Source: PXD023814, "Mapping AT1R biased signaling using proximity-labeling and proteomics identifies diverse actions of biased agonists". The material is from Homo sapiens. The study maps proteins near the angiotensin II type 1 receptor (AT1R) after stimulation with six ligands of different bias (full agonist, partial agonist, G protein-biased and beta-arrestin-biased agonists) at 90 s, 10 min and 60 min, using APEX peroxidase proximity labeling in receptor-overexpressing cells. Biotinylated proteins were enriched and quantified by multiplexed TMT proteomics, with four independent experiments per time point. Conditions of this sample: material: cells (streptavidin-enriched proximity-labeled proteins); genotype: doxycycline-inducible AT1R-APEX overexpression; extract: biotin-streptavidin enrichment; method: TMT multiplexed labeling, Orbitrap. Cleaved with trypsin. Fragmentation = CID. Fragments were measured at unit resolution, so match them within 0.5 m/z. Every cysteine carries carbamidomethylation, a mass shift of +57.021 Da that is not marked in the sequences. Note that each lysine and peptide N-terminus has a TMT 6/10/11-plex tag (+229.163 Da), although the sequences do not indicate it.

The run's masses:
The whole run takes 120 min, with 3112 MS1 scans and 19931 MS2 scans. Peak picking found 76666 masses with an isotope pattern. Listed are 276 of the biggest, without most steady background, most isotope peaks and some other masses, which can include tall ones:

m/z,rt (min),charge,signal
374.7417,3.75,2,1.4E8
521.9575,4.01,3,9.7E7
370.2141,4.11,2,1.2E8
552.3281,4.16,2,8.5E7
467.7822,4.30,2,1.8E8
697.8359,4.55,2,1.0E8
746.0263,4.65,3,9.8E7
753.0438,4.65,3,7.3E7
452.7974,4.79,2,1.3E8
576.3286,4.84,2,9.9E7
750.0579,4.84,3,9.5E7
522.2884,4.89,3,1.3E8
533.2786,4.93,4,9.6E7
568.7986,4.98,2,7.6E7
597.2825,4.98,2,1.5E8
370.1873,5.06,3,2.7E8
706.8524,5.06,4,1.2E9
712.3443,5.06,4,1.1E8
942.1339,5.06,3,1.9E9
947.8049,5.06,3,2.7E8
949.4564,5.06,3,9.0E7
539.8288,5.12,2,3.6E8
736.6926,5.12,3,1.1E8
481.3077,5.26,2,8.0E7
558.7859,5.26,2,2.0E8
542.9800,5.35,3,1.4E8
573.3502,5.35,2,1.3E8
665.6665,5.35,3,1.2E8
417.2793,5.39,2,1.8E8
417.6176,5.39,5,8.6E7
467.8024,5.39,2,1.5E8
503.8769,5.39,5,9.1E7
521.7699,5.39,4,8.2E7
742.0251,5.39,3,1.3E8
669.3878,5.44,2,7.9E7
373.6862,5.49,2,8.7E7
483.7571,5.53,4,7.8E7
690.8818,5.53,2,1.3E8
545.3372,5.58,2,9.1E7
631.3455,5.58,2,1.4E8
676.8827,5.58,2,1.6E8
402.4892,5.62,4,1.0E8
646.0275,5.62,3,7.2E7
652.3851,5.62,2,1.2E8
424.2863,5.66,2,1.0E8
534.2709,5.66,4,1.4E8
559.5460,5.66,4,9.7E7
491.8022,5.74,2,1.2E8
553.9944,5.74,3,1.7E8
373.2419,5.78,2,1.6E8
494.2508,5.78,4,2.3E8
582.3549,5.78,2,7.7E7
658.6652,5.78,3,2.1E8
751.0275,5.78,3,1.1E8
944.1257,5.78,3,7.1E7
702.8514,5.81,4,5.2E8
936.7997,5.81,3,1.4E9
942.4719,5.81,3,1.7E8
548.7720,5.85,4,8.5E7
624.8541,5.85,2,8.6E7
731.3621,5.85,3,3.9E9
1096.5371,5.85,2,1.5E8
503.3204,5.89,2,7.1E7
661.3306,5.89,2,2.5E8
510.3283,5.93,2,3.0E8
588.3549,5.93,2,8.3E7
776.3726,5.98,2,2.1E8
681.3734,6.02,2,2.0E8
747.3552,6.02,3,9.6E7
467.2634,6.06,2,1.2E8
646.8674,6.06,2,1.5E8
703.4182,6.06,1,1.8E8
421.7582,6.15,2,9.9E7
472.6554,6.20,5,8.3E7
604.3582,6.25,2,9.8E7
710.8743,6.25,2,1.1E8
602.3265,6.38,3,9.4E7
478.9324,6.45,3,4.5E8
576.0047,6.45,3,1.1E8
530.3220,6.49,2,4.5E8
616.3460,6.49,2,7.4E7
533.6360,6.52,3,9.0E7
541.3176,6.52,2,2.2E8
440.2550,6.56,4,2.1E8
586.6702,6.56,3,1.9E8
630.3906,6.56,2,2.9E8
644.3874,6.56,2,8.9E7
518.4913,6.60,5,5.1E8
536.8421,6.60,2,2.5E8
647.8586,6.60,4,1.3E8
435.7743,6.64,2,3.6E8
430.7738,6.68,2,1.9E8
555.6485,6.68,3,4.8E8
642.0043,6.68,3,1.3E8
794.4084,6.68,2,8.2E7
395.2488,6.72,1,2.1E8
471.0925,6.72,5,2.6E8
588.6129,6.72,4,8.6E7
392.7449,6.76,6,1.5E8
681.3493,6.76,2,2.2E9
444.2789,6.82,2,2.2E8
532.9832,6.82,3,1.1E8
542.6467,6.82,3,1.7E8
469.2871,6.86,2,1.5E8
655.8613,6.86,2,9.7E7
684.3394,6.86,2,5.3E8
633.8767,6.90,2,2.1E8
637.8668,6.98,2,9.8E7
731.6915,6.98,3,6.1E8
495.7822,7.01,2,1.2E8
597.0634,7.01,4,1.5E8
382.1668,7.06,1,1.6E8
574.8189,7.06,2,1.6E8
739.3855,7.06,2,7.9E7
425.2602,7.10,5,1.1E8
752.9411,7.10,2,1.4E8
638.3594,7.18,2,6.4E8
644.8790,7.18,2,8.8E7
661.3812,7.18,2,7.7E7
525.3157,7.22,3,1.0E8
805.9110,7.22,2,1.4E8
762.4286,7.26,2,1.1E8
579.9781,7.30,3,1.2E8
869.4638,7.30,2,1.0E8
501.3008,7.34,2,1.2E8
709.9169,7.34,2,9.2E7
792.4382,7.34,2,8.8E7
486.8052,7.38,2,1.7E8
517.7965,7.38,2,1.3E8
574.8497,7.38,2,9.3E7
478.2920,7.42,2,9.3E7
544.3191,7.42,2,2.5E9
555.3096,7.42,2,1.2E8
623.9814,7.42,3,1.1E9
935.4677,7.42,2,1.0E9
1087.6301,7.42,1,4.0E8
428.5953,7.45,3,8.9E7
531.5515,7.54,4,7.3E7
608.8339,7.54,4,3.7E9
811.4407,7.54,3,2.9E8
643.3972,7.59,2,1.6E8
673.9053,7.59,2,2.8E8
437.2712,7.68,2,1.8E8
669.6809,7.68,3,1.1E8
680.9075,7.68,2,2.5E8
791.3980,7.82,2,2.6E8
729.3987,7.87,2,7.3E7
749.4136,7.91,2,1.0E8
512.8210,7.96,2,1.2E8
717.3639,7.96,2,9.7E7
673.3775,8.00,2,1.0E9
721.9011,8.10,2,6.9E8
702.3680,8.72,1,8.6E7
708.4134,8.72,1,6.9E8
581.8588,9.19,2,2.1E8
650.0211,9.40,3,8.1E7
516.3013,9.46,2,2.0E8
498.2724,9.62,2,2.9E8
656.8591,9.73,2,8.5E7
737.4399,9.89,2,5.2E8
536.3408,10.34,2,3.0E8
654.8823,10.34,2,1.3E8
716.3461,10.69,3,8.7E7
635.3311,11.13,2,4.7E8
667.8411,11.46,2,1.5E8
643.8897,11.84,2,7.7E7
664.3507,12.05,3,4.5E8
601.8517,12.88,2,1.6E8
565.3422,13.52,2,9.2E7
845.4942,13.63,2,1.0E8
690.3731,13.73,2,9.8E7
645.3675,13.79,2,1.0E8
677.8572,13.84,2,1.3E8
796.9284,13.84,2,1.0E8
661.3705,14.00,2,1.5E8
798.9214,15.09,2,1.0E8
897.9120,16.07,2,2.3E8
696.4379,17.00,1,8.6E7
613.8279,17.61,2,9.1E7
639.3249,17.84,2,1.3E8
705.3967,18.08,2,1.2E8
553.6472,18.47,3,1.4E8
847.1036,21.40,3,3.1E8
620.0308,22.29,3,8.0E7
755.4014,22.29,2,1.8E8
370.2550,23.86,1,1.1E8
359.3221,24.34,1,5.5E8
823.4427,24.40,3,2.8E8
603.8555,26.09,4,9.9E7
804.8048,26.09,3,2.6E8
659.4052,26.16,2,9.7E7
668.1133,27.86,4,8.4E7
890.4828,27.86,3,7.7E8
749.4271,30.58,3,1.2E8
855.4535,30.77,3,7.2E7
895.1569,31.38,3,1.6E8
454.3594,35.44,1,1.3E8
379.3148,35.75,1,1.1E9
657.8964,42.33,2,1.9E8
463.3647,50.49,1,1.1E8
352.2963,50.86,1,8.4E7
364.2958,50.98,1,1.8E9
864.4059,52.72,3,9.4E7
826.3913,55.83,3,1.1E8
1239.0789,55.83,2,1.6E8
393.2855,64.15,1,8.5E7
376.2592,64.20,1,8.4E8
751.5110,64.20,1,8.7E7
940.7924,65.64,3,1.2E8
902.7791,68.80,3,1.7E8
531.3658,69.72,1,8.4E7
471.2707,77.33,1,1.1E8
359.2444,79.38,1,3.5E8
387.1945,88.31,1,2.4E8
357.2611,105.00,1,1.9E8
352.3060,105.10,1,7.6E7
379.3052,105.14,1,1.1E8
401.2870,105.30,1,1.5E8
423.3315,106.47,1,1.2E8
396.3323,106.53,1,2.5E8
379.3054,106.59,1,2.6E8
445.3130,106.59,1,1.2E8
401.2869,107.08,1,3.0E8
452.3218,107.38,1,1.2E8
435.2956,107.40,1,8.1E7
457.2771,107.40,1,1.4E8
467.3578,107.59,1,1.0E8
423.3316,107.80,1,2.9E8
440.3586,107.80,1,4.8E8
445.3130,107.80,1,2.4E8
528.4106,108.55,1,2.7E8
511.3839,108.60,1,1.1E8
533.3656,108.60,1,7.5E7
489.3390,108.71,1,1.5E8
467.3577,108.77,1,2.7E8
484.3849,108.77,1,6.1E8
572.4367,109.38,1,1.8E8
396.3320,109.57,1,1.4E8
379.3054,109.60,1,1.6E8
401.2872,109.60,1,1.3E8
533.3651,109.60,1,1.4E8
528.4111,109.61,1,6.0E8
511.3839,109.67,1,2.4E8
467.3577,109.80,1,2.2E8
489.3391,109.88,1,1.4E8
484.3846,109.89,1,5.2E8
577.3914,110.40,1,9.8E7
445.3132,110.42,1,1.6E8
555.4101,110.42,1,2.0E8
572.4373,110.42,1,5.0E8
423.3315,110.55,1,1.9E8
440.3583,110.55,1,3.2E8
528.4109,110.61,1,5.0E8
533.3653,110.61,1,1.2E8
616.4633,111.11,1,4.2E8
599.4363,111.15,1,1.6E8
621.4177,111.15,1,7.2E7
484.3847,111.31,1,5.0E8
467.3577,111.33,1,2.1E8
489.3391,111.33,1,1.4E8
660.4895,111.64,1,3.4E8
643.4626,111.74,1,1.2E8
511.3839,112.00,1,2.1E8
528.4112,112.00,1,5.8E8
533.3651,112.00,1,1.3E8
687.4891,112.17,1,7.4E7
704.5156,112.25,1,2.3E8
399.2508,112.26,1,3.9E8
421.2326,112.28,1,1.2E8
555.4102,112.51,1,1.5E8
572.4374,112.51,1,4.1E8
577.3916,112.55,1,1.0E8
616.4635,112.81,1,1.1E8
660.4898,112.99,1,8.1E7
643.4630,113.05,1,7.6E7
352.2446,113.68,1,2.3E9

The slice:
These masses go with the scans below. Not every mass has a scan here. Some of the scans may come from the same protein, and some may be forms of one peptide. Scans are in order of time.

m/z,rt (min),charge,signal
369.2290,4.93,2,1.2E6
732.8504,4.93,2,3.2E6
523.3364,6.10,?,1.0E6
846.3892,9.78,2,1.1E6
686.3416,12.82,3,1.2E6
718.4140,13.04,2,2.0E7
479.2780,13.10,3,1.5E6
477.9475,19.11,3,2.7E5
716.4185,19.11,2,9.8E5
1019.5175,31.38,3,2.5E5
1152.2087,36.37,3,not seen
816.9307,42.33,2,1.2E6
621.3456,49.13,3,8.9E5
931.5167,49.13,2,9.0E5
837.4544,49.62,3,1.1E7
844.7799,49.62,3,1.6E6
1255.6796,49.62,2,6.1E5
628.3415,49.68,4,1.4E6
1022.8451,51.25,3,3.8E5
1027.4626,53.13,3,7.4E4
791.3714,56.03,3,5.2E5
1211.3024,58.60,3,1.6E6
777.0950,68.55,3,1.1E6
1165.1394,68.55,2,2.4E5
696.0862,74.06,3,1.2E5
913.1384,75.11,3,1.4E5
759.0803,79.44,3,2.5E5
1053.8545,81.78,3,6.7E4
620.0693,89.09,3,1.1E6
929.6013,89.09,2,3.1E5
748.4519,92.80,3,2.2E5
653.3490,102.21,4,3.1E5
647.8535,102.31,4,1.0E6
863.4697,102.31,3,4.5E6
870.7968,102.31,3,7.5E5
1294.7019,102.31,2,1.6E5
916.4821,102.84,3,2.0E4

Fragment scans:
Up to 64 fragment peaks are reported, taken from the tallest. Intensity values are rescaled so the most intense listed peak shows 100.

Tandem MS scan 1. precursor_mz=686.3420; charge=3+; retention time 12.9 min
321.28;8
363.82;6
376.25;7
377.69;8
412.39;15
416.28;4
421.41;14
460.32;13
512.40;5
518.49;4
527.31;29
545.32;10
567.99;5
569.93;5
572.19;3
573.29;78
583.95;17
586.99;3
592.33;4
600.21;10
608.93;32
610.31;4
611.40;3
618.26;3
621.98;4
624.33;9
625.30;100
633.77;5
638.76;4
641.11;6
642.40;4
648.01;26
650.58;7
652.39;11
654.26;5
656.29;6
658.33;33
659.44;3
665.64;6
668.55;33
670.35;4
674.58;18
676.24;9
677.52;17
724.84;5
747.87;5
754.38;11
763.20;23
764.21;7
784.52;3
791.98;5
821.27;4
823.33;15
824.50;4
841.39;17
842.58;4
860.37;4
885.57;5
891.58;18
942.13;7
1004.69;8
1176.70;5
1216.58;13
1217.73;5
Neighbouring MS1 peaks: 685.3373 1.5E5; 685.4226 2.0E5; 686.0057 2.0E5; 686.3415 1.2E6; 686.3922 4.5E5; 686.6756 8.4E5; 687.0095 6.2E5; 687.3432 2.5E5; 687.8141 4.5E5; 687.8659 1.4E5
Shortlist:
1. CHGGLSPDLQSMEQIR: high, 99%
Peak assignments: 416.28 = y3, 545.32 = y4, 676.24 = y5, 763.20 = y6, 891.58 = y7, 1004.69 = y8, 1216.58 = y10, 608.93 = y10^2, 652.39 = y11^2, 321.28 = b4^2, 754.38 = b5, 377.69 = b5^2, 841.39 = b6, 421.41 = b6^2, 583.95 = b9^2, 648.01 = b10^2, 821.27 = b13^2, 885.57 = b14^2, 942.13 = b15^2, 658.33 = y5-18, 823.33 = b6-18, 659.44 = y5-18+i, 764.21 = y6+i, 824.50 = b6-18+i, 842.58 = b6+i, 1217.73 = y10+i

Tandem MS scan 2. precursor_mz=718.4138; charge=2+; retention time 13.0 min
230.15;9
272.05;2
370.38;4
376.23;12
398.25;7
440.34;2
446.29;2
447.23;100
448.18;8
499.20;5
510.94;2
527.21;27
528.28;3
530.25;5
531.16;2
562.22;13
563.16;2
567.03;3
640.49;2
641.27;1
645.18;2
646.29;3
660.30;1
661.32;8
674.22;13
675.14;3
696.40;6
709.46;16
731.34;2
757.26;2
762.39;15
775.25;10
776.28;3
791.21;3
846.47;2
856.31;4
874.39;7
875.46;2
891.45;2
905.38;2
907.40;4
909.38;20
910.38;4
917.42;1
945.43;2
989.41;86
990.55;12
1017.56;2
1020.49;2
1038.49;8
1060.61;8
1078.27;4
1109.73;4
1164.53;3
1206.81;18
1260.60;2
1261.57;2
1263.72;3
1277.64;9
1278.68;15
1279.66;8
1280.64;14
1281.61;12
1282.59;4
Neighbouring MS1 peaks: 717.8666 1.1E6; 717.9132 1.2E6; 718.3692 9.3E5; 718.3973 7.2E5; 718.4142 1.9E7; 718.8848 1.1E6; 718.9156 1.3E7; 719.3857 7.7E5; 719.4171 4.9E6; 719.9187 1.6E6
Shortlist:
1. PAEFTVDAK: high, 99%
Peak assignments: 376.23 = y1, 447.23 = y2, 562.22 = y3, 661.32 = y4, 762.39 = y5, 909.38 = y6, 1038.49 = y7, 398.25 = b2, 527.21 = b3, 674.22 = b4, 775.25 = b5, 874.39 = b6, 989.41 = b7, 1060.61 = b8, 891.45 = y6-18, 1020.49 = y7-18, 856.31 = b6-18, 499.20 = a3, 646.29 = a4, 709.46 = precursor-18^2, 448.18 = y2+i, 528.28 = b3+i, 563.16 = y3+i, 675.14 = b4+i, 776.28 = b5+i, 875.46 = b6+i, 910.38 = y6+i, 990.55 = b7+i

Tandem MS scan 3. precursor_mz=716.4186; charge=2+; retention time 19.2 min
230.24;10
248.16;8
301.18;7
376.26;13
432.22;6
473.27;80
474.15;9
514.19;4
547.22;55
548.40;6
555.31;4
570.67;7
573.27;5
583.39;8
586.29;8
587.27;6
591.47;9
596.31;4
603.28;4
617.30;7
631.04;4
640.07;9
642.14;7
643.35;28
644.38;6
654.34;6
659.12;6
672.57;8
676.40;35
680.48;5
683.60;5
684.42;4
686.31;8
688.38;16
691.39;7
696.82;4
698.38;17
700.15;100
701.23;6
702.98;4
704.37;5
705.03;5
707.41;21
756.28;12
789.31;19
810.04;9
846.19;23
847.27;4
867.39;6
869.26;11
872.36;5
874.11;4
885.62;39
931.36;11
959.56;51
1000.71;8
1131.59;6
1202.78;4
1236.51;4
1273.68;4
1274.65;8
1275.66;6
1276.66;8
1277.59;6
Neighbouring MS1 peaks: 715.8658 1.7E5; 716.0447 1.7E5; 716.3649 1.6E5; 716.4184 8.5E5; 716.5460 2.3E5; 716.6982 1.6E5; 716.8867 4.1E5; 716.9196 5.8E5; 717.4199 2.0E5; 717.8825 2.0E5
Shortlist:
1. AMDEIGLPK: high, 99%
Peak assignments: 376.26 = y1, 473.27 = y2, 586.29 = y3, 643.35 = y4, 756.28 = y5, 885.62 = y6, 1000.71 = y7, 1131.59 = y8, 301.18 = b1, 432.22 = b2, 547.22 = b3, 676.40 = b4, 789.31 = b5, 846.19 = b6, 959.56 = b7, 867.39 = y6-18, 707.41 = precursor-18^2, 474.15 = y2+i, 548.40 = b3+i, 644.38 = y4+i, 847.27 = b6+i

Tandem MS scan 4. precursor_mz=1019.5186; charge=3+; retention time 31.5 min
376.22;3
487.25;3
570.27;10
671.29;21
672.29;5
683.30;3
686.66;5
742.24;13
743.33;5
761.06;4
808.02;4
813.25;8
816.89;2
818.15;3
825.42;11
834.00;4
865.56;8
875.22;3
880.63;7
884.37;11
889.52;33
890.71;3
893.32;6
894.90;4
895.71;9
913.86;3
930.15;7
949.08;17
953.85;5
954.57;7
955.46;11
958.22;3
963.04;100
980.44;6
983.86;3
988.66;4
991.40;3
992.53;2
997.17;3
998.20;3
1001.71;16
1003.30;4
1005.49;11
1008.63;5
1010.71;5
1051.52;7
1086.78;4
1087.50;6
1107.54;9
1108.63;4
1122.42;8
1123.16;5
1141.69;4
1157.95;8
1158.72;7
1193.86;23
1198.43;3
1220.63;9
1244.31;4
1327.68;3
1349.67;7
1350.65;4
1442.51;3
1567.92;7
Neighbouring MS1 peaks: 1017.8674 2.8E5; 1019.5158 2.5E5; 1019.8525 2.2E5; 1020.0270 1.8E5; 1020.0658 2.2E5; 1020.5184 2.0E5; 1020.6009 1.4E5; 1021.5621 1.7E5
Shortlist:
1. AGPDLPSLPSHALEDEGWAAAAPSPGSAR: high, 99%
Peak assignments: 487.25 = y5, 671.29 = y7, 742.24 = y8, 813.25 = y9, 884.37 = y10, 955.46 = y11, 1198.43 = y13, 1327.68 = y14, 1442.51 = y15, 570.27 = b4, 683.30 = b5, 980.44 = b8, 808.02 = b14^2, 865.56 = b15^2, 930.15 = b16^2, 1051.52 = b18^2, 1122.42 = b20^2, 1157.95 = b21^2, 1193.86 = b22^2, 672.29 = y7+i

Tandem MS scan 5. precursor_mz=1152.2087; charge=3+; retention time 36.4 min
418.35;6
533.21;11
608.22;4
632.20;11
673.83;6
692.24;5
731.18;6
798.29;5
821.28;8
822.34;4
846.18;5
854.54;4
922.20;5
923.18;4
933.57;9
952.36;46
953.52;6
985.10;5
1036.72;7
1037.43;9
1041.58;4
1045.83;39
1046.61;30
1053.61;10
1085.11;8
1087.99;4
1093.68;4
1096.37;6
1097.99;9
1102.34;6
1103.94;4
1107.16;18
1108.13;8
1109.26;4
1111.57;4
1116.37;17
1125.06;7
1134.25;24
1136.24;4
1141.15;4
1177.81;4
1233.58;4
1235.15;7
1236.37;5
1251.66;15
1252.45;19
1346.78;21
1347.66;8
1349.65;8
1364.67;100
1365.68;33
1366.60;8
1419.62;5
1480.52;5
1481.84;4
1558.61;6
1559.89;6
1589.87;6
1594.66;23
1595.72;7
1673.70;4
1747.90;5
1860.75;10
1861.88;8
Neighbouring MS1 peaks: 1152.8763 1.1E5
Shortlist:
1. YALDEMPTTLPQGTINMNQCTDVVDGEGR: high, 99%
Peak assignments: 533.21 = y5, 632.20 = y6, 731.18 = y7, 846.18 = y8, 1107.16 = y10, 1349.65 = y12, 1480.52 = y13, 1594.66 = y14, 854.54 = y15^2, 933.57 = y17^2, 1045.83 = y19^2, 1102.34 = y20^2, 1252.45 = y23^2, 692.24 = b4, 821.28 = b5, 952.36 = b6, 1251.66 = b9, 1364.67 = b10, 1589.87 = b12, 1747.90 = b14, 1860.75 = b15, 1053.61 = b17^2, 1233.58 = b9-18, 1346.78 = b10-18, 1037.43 = y19-17^2 or y19-18^2, 822.34 = b5+i, 953.52 = b6+i, 1108.13 = y10+i, 1347.66 = b10-18+i, 1365.68 = b10+i, 1595.72 = y14+i, 1861.88 = b15+i

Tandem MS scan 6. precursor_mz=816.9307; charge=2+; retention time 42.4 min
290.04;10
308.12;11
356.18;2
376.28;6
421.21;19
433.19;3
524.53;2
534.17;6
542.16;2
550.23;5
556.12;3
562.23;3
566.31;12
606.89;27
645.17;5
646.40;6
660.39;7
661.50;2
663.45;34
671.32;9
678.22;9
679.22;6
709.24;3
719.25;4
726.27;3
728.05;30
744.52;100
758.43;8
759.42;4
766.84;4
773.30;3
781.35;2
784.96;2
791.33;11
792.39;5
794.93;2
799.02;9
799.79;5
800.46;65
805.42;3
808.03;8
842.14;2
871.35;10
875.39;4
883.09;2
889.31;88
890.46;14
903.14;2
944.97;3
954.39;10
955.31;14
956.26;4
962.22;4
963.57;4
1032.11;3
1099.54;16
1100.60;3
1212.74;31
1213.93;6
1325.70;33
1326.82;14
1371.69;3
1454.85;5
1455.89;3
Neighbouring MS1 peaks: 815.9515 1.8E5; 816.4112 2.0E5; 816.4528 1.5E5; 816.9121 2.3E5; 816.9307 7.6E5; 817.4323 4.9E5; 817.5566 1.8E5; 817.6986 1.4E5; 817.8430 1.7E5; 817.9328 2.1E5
Shortlist:
1. VAAAESMPLLLEC: high, 99%
Peak assignments: 308.12 = y2, 421.21 = y3, 534.17 = y4, 744.52 = y6, 875.39 = y7, 542.16 = b4, 671.32 = b5, 758.43 = b6, 889.31 = b7, 1099.54 = b9, 1212.74 = b10, 1325.70 = b11, 1454.85 = b12, 290.04 = y2-18, 726.27 = y6-18, 524.53 = b4-18, 871.35 = b7-18, 808.03 = precursor-18^2, 759.42 = b6+i, 890.46 = b7+i, 1100.60 = b9+i, 1213.93 = b10+i, 1326.82 = b11+i, 1455.89 = b12+i

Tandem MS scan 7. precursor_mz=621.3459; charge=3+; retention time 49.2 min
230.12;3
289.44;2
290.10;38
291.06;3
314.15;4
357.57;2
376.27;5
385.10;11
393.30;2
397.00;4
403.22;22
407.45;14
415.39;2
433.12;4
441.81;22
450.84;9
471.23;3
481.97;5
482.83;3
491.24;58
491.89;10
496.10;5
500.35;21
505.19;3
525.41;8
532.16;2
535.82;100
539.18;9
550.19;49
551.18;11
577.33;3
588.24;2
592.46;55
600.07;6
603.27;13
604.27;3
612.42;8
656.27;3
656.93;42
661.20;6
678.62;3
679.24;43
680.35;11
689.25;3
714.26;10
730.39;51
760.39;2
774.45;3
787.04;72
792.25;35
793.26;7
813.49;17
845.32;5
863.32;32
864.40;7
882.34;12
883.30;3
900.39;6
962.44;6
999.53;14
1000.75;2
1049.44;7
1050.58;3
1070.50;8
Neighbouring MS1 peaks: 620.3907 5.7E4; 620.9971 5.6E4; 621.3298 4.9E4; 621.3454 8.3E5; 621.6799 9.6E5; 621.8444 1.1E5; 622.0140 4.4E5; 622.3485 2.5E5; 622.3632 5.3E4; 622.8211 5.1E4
Shortlist:
1. QLENVSVALEFLDR: high, 99%
Peak assignments: 290.10 = y2, 403.22 = y3, 550.19 = y4, 679.24 = y5, 792.25 = y6, 863.32 = y7, 962.44 = y8, 481.97 = y8^2, 1049.44 = y9, 525.41 = y9^2, 471.23 = b2, 714.26 = b4, 813.49 = b5, 407.45 = b5^2, 900.39 = b6, 450.84 = b6^2, 999.53 = b7, 500.35 = b7^2, 1070.50 = b8, 535.82 = b8^2, 592.46 = b9^2, 656.93 = b10^2, 730.39 = b11^2, 787.04 = b12^2, 385.10 = y3-18, 532.16 = y4-18, 661.20 = y5-18, 882.34 = b6-18, 491.24 = b7-18^2, 551.18 = y4+i, 680.35 = y5+i, 793.26 = y6+i, 864.40 = y7+i, 1050.58 = y9+i

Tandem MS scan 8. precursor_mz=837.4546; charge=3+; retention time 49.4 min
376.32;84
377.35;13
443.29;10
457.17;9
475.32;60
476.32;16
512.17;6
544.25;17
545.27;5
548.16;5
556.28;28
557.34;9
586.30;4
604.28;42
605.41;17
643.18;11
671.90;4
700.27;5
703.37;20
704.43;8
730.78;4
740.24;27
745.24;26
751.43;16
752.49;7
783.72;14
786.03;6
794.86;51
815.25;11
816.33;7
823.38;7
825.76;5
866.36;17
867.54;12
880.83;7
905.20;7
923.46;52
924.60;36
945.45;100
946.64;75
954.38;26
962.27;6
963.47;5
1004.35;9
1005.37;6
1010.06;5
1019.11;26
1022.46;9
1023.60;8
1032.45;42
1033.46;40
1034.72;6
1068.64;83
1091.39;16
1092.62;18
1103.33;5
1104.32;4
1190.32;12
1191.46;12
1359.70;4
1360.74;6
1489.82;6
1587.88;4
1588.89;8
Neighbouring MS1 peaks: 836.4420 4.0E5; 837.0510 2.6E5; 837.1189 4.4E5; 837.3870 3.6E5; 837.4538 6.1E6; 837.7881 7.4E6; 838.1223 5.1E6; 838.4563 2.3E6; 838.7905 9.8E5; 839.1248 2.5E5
Shortlist:
1. NVIFEISPTEEVGDFEVK: high, 99%
Peak assignments: 475.32 = y2, 604.28 = y3, 751.43 = y4, 866.36 = y5, 923.46 = y6, 1022.46 = y7, 740.24 = y11^2, 783.72 = y12^2, 1034.72 = y16^2, 443.29 = b2, 556.28 = b3, 703.37 = b4, 945.45 = b6, 1032.45 = b7, 1359.70 = b10, 745.24 = b11^2, 1587.88 = b12, 794.86 = b12^2, 823.38 = b13^2, 954.38 = b15^2, 457.17 = y2-18, 586.30 = y3-18, 730.78 = y11-18^2, 376.32 = y1 or y4^2, 476.32 = y2+i, 557.34 = b3+i, 605.41 = y3+i, 704.43 = b4+i, 752.49 = y4+i, 867.54 = y5+i, 924.60 = y6+i, 946.64 = b6+i

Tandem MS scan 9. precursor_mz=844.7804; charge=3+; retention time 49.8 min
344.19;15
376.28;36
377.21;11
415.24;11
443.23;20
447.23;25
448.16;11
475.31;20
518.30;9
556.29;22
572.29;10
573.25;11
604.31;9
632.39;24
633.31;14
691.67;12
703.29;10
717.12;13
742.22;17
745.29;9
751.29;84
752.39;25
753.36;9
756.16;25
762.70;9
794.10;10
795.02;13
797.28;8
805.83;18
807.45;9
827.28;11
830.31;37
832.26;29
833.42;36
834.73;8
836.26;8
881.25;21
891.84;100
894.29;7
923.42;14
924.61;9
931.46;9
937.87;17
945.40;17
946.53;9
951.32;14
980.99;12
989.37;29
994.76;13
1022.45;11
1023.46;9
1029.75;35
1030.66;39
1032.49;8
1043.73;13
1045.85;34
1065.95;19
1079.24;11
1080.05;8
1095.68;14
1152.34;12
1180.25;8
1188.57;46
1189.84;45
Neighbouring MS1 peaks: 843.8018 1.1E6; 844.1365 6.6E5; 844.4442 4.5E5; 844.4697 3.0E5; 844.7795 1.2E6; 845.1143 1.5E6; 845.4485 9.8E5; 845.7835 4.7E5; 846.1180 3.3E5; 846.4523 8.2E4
Shortlist: unidentified

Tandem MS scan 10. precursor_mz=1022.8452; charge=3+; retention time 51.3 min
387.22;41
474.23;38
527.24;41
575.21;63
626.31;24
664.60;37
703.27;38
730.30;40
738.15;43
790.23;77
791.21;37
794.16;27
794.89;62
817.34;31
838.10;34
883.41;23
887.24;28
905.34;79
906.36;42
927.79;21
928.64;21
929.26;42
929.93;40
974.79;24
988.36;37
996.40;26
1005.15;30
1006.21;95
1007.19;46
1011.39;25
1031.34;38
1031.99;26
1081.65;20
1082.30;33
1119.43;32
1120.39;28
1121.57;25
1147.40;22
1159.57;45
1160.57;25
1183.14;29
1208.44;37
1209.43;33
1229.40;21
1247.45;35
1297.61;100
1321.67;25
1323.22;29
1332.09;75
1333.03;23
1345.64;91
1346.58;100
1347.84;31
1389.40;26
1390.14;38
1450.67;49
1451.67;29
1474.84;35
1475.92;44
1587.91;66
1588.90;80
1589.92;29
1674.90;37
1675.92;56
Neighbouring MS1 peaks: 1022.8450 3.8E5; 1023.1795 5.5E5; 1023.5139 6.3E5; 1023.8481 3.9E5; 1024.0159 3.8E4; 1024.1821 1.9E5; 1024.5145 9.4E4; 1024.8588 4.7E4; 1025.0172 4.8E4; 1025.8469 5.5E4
Shortlist:
1. TPVVQEFESVELSCIITDSQTSDPR: high, 98%
Peak assignments: 387.22 = y3, 474.23 = y4, 575.21 = y5, 703.27 = y6, 790.23 = y7, 905.34 = y8, 1119.43 = y10, 527.24 = b3, 626.31 = b4, 883.41 = b6, 1159.57 = b8, 1345.64 = b10, 1474.84 = b11, 1587.91 = b12, 794.89 = b12^2, 1674.90 = b13, 838.10 = b13^2, 974.79 = b15^2, 1031.34 = b16^2, 1081.65 = b17^2, 1297.61 = b21^2, 887.24 = y8-18, 1389.40 = b23-18^2, 791.21 = y7+i, 906.36 = y8+i, 1120.39 = y10+i, 1160.57 = b8+i, 1588.90 = b12+i

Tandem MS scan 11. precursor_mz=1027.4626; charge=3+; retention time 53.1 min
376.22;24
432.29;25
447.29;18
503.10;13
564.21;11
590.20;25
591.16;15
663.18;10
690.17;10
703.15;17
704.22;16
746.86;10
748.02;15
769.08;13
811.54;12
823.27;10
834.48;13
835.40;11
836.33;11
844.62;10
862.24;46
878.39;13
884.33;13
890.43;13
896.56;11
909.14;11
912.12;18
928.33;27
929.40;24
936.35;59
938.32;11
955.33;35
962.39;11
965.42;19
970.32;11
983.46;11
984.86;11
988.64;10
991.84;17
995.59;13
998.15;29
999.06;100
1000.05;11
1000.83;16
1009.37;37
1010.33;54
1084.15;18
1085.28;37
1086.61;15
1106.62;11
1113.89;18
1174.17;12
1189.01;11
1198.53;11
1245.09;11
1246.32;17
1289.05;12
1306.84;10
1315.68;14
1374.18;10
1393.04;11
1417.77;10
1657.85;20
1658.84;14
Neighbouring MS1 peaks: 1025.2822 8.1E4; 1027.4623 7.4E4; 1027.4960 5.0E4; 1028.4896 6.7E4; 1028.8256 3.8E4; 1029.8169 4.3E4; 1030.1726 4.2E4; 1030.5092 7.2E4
Shortlist:
1. TQTDFNDMEDDDPQISYMISAWAR at M+2: medium, 70%
2. TQ(deam)TDFNDMEDDDPQISYMISAWAR at M+1: very low, 10%
3. TQTDFN(deam)DMEDDDPQISYMISAWAR at M+1: very low, 10%
Peak assignments (first sequence): 432.29 = y3, 503.10 = y4, 590.20 = y5, 703.15 = y6, 834.48 = y7, 884.33 = y15^2, 936.35 = b6, 998.15 = b15^2, 1245.09 = b19^2, 1113.89 = b17-18^2

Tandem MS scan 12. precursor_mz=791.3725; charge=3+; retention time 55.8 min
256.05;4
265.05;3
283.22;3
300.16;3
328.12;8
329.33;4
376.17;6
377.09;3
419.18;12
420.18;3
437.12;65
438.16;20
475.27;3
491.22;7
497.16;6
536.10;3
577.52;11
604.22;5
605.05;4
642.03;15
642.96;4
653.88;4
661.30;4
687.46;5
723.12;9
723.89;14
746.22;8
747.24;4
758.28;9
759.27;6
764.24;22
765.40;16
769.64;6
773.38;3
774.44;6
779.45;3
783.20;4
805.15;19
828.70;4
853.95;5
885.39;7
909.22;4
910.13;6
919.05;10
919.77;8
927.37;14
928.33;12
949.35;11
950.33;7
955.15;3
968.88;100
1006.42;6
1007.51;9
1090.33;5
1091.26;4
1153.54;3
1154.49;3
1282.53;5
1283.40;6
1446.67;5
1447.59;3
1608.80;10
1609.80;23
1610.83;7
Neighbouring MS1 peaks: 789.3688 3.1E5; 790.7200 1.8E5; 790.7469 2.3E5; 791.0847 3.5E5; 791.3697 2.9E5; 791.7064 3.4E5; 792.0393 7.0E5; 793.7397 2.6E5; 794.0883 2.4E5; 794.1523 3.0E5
Shortlist:
1. DLGDGVYGFEYYPMVPGTY: high, 99%
Peak assignments: 283.22 = y2, 437.12 = y4, 536.10 = y5, 764.24 = y7, 927.37 = y8, 1090.33 = y9, 687.46 = b5, 949.35 = b7, 1006.42 = b8, 1153.54 = b9, 577.52 = b9^2, 1282.53 = b10, 642.03 = b10^2, 723.12 = b11^2, 1608.80 = b12, 805.15 = b12^2, 919.05 = b14^2, 968.88 = b15^2, 265.05 = y2-18, 419.18 = y4-18, 746.22 = y7-18, 497.16 = b3-18, 758.28 = a6, 420.18 = y4-18+i, 438.16 = y4+i, 747.24 = y7-18+i, 950.33 = b7+i, 1091.26 = y9+i, 1154.49 = b9+i

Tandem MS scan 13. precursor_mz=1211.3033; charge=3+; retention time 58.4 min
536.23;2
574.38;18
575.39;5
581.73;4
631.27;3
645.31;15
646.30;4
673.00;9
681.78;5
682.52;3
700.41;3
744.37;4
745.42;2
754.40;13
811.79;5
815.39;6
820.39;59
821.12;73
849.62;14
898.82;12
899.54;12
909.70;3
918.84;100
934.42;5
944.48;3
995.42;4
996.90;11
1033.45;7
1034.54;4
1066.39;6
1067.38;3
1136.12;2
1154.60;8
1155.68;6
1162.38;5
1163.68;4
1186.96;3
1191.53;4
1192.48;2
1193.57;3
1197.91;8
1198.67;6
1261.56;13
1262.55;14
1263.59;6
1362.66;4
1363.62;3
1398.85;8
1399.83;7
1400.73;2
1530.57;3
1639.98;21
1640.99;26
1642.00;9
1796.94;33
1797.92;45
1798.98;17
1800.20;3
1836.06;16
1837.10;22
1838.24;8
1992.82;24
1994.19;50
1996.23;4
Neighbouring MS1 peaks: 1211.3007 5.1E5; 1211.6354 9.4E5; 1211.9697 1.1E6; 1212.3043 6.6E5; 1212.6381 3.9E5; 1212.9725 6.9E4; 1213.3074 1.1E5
Shortlist:
1. EEGPYEVEVTYDGVPVPGSPFPLEAVAPTK: high, 99%
Peak assignments: 574.38 = y3, 645.31 = y4, 744.37 = y5, 815.39 = y6, 944.48 = y7, 1154.60 = y9, 1398.85 = y11, 1639.98 = y14, 820.39 = y14^2, 1836.06 = y16, 918.84 = y16^2, 934.42 = b6, 1033.45 = b7, 1162.38 = b8, 1261.56 = b9, 1362.66 = b10, 1640.99 = b12, 849.62 = b13^2, 1796.94 = b14, 1992.82 = b16, 909.70 = y16-18^2, 996.90 = y18^2 or b16^2, 575.39 = y3+i, 646.30 = y4+i, 745.42 = y5+i, 1034.54 = b7+i, 1155.68 = y9+i, 1363.62 = b10+i, 1399.83 = y11+i, 1642.00 = b12+i, 1797.92 = b14+i, 1837.10 = y16+i

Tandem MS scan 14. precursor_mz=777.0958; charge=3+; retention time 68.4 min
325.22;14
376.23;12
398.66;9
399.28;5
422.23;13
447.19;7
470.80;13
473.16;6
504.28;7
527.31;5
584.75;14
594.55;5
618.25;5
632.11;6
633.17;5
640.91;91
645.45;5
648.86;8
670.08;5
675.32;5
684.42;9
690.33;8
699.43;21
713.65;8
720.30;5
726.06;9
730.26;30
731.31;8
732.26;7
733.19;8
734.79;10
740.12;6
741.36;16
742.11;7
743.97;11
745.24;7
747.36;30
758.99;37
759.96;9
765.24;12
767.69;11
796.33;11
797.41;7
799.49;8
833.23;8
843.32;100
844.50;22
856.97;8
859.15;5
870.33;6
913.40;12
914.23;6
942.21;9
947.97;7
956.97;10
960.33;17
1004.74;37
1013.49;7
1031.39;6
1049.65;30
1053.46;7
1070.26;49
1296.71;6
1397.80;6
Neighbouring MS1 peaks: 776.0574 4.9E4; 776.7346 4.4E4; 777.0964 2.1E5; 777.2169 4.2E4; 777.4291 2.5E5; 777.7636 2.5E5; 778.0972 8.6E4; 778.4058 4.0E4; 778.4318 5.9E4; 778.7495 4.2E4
Shortlist:
1. VGSAADIPINISETDLSLLTA: fairly high, 90%
Peak assignments: 504.28 = y5, 833.23 = y8, 1049.65 = y10, 473.16 = b3, 730.26 = b6, 843.32 = b7, 422.23 = b7^2, 470.80 = b8^2, 1053.46 = b9, 584.75 = b10^2, 640.91 = b11^2, 684.42 = b12^2, 799.49 = b14^2, 856.97 = b15^2, 913.40 = b16^2, 956.97 = b17^2, 1013.49 = b18^2, 1070.26 = b19^2, 399.28 = y4-18, 1031.39 = y10-18, 675.32 = b12-18^2, 947.97 = b17-18^2, 1004.74 = b18-18^2, 731.31 = b6+i, 844.50 = b7+i

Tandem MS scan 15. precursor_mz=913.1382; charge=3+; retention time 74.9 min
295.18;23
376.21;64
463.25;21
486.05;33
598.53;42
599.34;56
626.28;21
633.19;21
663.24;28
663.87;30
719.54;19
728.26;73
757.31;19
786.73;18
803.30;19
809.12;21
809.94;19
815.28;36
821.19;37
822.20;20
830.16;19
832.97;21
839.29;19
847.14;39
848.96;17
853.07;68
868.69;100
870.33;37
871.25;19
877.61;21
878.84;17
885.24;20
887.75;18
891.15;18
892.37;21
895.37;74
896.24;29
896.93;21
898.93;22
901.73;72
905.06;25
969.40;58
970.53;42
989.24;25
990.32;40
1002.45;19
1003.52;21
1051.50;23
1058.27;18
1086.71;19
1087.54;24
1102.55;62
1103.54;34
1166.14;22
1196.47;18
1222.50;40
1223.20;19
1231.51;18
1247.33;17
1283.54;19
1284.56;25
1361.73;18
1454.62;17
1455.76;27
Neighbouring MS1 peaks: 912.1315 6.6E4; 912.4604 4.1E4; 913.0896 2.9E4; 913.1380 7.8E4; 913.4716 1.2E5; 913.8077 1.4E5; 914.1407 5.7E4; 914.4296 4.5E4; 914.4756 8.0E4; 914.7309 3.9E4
Shortlist:
1. NPNAMLVNLEEPLASTYQDILY: fairly high, 90%
Peak assignments: 295.18 = y2, 1002.45 = y8, 1283.54 = y11, 626.28 = b4, 757.31 = b5, 870.33 = b6, 969.40 = b7, 1196.47 = b9, 1454.62 = b11, 728.26 = b11^2, 832.97 = b13^2, 868.69 = b14^2, 1222.50 = b20^2, 871.25 = b6+i, 970.53 = b7+i

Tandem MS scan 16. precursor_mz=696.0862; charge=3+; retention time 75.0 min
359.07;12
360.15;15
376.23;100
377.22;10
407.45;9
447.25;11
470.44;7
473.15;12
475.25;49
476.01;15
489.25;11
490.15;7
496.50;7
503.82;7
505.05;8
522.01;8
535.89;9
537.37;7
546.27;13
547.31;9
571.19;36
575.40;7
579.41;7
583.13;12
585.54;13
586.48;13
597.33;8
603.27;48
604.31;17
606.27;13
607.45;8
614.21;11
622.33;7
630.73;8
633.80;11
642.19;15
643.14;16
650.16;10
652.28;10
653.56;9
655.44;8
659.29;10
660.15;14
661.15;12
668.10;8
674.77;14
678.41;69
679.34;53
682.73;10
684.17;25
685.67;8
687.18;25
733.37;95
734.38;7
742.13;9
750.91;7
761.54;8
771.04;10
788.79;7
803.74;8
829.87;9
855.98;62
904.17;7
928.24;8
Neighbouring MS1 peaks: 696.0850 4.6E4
Shortlist:
1. EIDEIVIELTVQVK: high, 99%
Peak assignments: 376.23 = y1, 475.25 = y2, 603.27 = y3, 928.24 = b6, 642.19 = b9^2, 855.98 = b13^2, 733.37 = b11-18^2, 377.22 = y1+i, 604.31 = y3+i

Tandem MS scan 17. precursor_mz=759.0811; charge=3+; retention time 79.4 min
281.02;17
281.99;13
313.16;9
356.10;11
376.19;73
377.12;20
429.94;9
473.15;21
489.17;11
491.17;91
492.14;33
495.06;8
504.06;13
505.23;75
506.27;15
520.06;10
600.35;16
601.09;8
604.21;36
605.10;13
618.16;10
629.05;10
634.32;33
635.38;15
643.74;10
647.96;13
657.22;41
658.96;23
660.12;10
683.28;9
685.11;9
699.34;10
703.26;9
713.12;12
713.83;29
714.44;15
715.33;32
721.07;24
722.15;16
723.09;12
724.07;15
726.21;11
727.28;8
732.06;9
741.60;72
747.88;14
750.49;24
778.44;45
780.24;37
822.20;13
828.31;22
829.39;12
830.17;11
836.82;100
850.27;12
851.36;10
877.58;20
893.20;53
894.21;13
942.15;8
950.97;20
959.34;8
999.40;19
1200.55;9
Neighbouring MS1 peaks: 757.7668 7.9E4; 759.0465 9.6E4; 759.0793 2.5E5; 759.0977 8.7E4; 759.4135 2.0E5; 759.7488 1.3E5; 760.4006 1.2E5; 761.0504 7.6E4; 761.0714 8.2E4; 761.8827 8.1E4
Shortlist:
1. ELQDICNDVLELLDK: high, 99%
Peak assignments: 376.19 = y1, 491.17 = y2, 604.21 = y3, 828.31 = b5, 658.96 = b9^2, 780.24 = b11^2, 836.82 = b12^2, 893.20 = b13^2, 473.15 = y2-18, 699.34 = y4-18, 600.35 = b8-18^2 or b3, 715.33 = b10^2 or b4, 377.12 = y1+i, 492.14 = y2+i, 605.10 = y3+i

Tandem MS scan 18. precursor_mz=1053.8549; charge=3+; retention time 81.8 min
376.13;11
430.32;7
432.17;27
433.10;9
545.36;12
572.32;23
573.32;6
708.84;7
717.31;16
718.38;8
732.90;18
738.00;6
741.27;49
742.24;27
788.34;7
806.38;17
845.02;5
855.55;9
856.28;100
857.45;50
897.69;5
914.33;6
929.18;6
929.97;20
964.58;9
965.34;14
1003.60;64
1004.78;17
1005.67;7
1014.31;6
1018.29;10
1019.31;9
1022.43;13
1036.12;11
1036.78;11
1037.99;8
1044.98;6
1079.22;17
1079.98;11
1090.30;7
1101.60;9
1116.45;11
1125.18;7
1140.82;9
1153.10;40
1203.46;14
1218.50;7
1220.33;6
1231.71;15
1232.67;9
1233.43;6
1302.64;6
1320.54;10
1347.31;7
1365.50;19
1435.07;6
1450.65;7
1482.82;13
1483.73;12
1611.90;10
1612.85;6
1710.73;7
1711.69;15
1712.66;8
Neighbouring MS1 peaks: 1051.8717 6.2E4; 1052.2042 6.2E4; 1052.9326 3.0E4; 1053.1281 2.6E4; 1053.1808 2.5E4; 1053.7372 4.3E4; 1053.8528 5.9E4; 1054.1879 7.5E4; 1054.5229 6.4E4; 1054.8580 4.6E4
Shortlist:
1. TVGMVAGDEETYEVFADLFDPVIQER: high, 99%
Peak assignments: 432.17 = y3, 545.36 = y4, 741.27 = y6, 1003.60 = y8, 1116.45 = y9, 1231.71 = y10, 1302.64 = y11, 1036.12 = y17^2, 1365.50 = y24^2, 430.32 = b2, 717.31 = b5, 788.34 = b6, 1218.50 = b10, 1482.82 = b12, 1611.90 = b13, 806.38 = b13^2, 1710.73 = b14, 965.34 = b16^2, 1022.43 = b17^2, 1079.22 = b18^2, 856.28 = y7 or b14^2, 433.10 = y3+i, 718.38 = b5+i, 742.24 = y6+i, 1004.78 = y8+i, 1232.67 = y10+i, 1483.73 = b12+i, 1612.85 = b13+i

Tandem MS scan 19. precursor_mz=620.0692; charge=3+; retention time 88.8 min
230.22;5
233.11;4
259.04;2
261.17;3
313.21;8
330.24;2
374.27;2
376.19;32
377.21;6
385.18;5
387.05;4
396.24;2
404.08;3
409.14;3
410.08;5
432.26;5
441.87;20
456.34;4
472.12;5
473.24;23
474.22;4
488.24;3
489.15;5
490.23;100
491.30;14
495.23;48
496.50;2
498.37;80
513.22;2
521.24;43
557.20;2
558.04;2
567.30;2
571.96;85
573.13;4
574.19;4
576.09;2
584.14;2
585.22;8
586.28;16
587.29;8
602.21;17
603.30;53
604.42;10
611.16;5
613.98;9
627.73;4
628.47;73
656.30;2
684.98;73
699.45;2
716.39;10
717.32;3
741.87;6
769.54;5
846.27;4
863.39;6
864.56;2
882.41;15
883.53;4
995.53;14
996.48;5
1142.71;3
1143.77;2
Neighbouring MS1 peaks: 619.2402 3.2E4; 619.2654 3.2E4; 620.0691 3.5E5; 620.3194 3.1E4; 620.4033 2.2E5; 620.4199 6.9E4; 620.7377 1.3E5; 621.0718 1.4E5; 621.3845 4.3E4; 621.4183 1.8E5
Shortlist:
1. VNVNLLIFLLNK: high, 99%
Peak assignments: 376.19 = y1, 490.23 = y2, 603.30 = y3, 716.39 = y4, 863.39 = y5, 602.21 = y8^2, 656.30 = b4, 882.41 = b6, 441.87 = b6^2, 995.53 = b7, 498.37 = b7^2, 1142.71 = b8, 571.96 = b8^2, 628.47 = b9^2, 684.98 = b10^2, 741.87 = b11^2, 473.24 = y2-17, 586.28 = y3-17, 613.98 = precursor-18^3, 377.21 = y1+i, 474.22 = y2-17+i, 491.30 = y2+i, 587.29 = y3-17+i, 604.42 = y3+i, 717.32 = y4+i, 864.56 = y5+i, 883.53 = b6+i, 996.48 = b7+i, 1143.77 = b8+i

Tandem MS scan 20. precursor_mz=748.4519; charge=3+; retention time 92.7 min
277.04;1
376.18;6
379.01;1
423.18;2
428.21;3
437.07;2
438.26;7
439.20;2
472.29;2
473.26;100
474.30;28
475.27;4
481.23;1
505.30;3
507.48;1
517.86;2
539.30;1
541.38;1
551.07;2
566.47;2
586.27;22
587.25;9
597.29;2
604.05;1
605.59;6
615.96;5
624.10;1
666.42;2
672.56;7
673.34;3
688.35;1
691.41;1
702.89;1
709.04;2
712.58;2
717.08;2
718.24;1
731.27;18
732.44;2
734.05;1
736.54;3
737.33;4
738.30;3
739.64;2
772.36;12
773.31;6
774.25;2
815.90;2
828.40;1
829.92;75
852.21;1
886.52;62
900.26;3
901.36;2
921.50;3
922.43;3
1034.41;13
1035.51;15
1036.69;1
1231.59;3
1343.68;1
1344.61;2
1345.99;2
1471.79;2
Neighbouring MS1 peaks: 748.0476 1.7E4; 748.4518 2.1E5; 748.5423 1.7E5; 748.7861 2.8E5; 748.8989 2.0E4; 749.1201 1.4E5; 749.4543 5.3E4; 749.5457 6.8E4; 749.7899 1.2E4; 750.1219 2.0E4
Shortlist:
1. NM(ox)ILGFLPVLQWLPK: high, 99%
Peak assignments: 376.18 = y1, 473.26 = y2, 586.27 = y3, 772.36 = y4, 605.59 = y8^2, 921.50 = b6, 1034.41 = b7, 615.96 = b9^2, 1343.68 = b10, 672.56 = b10^2, 736.54 = b11^2, 829.92 = b12^2, 474.30 = y2+i, 587.25 = y3+i, 773.31 = y4+i

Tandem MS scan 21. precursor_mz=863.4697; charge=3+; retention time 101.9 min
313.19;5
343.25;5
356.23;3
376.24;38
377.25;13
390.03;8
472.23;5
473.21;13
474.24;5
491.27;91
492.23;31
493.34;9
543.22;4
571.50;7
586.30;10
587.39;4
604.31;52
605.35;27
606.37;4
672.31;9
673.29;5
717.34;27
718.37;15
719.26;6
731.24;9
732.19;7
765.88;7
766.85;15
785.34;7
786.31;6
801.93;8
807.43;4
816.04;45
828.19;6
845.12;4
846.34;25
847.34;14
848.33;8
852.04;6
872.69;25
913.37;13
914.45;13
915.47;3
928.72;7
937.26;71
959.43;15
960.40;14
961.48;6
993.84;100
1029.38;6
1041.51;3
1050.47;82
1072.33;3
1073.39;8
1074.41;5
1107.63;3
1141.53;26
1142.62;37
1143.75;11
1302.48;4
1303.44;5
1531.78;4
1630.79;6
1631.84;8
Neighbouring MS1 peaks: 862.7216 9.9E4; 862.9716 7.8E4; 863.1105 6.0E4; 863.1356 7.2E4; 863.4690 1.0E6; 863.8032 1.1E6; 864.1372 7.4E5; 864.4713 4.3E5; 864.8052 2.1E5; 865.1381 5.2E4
Against scan 17, this peptide measures about 313.17 Da heavier. Shared peaks include scan 17's y1, y2 and y3. Shifted by that mass: scan 17's b5 to 1141.53 (b8 here).
Shortlist:
1. IEAELQDICNDVLELLDK: high, 99%
Peak assignments: 376.24 = y1, 491.27 = y2, 604.31 = y3, 717.34 = y4, 846.34 = y5, 959.43 = y6, 343.25 = b1, 472.23 = b2, 543.22 = b3, 672.31 = b4, 785.34 = b5, 913.37 = b6, 1141.53 = b8, 765.88 = b11^2, 473.21 = y2-18, 586.30 = y3-18, 1041.51 = y7-17, 377.25 = y1+i, 492.23 = y2+i, 587.39 = y3-18+i, 673.29 = b4+i, 718.37 = y4+i, 847.34 = y5+i

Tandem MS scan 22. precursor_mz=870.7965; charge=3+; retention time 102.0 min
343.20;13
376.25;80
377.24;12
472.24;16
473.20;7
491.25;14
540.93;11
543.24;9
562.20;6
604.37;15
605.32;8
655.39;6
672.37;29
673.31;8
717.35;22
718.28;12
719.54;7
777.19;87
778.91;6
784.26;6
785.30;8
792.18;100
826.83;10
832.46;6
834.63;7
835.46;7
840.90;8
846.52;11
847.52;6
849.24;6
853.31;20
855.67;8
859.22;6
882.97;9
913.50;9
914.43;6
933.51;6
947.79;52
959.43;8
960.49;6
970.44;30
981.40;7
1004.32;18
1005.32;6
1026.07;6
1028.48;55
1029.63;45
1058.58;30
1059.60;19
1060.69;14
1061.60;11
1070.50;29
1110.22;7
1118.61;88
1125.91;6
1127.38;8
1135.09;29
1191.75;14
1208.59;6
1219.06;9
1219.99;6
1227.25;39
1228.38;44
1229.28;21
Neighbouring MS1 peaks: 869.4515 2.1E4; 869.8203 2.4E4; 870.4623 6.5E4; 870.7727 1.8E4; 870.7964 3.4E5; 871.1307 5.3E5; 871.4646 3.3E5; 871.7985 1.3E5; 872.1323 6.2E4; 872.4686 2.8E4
Compared with scan 21, the neutral mass is about 21.98 Da heavier. Recurring here: that scan's b5, b6, y1, y2, y3, y4, y5 and y6. Shifted by that mass, divided by the ion's charge: scan 21's b11^2 to 777.19.
Shortlist:
1. IEAELQDICNDVLELLDK plus a sodium ion in place of a proton (+21.982 Da), site not determined: fairly high, 90%
Peak assignments: 376.25 = y1, 491.25 = y2, 604.37 = y3, 717.35 = y4, 846.52 = y5, 959.43 = y6, 1058.58 = y7, 655.39 = y9^2, 792.18 = y11^2, 970.44 = y14^2, 1070.50 = y16^2, 343.20 = b1, 472.24 = b2, 543.24 = b3, 672.37 = b4, 785.30 = b5, 913.50 = b6, 1028.48 = b7, 777.19 = b11^2, 826.83 = b12^2, 882.97 = b13^2, 947.79 = b14^2, 1004.32 = b15^2, 377.24 = y1+i, 673.31 = b4+i, 718.28 = y4+i, 847.52 = y5+i, 914.43 = b6+i, 1029.63 = b7+i, 1059.60 = y7+i

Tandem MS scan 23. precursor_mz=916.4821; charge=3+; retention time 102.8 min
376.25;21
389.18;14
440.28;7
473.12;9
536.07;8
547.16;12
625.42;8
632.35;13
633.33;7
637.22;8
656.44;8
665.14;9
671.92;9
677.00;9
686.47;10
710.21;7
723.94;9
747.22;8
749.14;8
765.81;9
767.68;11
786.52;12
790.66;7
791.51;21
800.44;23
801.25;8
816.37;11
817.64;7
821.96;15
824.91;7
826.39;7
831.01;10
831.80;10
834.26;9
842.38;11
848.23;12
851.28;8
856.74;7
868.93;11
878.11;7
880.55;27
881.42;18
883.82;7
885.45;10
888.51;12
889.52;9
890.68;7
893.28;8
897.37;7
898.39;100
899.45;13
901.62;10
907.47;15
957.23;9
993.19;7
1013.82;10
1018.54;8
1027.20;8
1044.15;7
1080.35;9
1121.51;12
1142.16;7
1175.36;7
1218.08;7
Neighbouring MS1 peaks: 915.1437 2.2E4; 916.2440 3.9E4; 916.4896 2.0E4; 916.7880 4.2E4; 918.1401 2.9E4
Shortlist: unidentified

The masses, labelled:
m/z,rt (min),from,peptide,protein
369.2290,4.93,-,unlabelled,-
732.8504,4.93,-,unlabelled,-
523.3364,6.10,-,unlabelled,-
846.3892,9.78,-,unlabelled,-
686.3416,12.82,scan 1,CHGGLSPDLQSMEQIR,PPP1CC (or a close relative)
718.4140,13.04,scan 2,PAEFTVDAK,FLNA
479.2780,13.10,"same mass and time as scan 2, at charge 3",PAEFTVDAK,FLNA
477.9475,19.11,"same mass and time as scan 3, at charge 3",AMDEIGLPK,IQGAP1
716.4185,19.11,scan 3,AMDEIGLPK,IQGAP1
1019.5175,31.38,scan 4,AGPDLPSLPSHALEDEGWAAAAPSPGSAR,CDC42EP4
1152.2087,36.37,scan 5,YALDEMPTTLPQGTINMNQCTDVVDGEGR,MPRIP
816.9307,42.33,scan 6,VAAAESMPLLLEC,IPO5
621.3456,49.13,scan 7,QLENVSVALEFLDR,FLNA (or a close relative)
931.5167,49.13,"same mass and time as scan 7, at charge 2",QLENVSVALEFLDR,FLNA (or a close relative)
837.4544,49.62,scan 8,NVIFEISPTEEVGDFEVK,IQGAP1
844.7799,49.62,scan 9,unlabelled,-
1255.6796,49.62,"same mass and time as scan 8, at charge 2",NVIFEISPTEEVGDFEVK,IQGAP1
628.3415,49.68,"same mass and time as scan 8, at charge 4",NVIFEISPTEEVGDFEVK,IQGAP1
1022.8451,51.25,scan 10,TPVVQEFESVELSCIITDSQTSDPR,JAM3
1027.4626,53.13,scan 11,TQTDFNDMEDDDPQISYMISAWAR at M+2 (uncertain),IPO5
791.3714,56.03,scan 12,DLGDGVYGFEYYPMVPGTY,FLNA
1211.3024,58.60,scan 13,EEGPYEVEVTYDGVPVPGSPFPLEAVAPTK,FLNA
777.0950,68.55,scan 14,VGSAADIPINISETDLSLLTA,FLNA
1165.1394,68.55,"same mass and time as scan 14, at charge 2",VGSAADIPINISETDLSLLTA,FLNA
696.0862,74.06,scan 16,EIDEIVIELTVQVK,JAM3
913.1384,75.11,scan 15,NPNAMLVNLEEPLASTYQDILY,IQGAP1
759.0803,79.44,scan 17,ELQDICNDVLELLDK,YWHAB
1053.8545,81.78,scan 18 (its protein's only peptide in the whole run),TVGMVAGDEETYEVFADLFDPVIQER,CKMT1A (rests on one peptide)
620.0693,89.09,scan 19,VNVNLLIFLLNK,IQGAP1 (or a close relative)
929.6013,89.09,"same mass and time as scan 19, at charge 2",VNVNLLIFLLNK,IQGAP1 (or a close relative)
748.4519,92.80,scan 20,NM(ox)ILGFLPVLQWLPK,SLC26A2
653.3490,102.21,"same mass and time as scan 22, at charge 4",IEAELQDICNDVLELLDK with a sodium ion in place of a proton (+21.982 Da); the site is not settled,YWHAB
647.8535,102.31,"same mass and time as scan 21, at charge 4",IEAELQDICNDVLELLDK,YWHAB
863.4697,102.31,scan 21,IEAELQDICNDVLELLDK,YWHAB
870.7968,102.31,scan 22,IEAELQDICNDVLELLDK with a sodium ion in place of a proton (+21.982 Da) (unlocalised),YWHAB
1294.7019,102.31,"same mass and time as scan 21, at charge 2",IEAELQDICNDVLELLDK,YWHAB
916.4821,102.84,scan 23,unlabelled,-

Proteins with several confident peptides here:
- Scans 2, 7, 12, 13 and 14: 5 peptides of Filamin-A (FLNA, P21333). These scans cover residues 103-116, 532-550, 692-700, 1037-1066 and 1965-1985 of its 2647 residues. 1 of the peptides could also come from a close relative.
- Scans 3, 8, 15 and 19: 4 peptides of Ras GTPase-activating-like protein IQGAP1 (IQGAP1, P46940). These scans cover residues 122-130, 242-263, 1587-1604 and 1641-1652 of its 1657 residues. 1 of the peptides could also come from a close relative.
- Scans 6 and 11: 2 peptides of Importin-5 (IPO5, O00410). These scans cover residues 587-610 and 721-733 of its 1097 residues.
- Scans 10 and 16: 2 peptides of Junctional adhesion molecule C (JAM3, Q9BX67). These scans cover residues 40-64 and 125-138 of its 310 residues.
- Scans 17, 21 and 22: 2 peptides of 14-3-3 protein beta/alpha (YWHAB, P31946). These scans cover residues 88-105 of its 246 residues.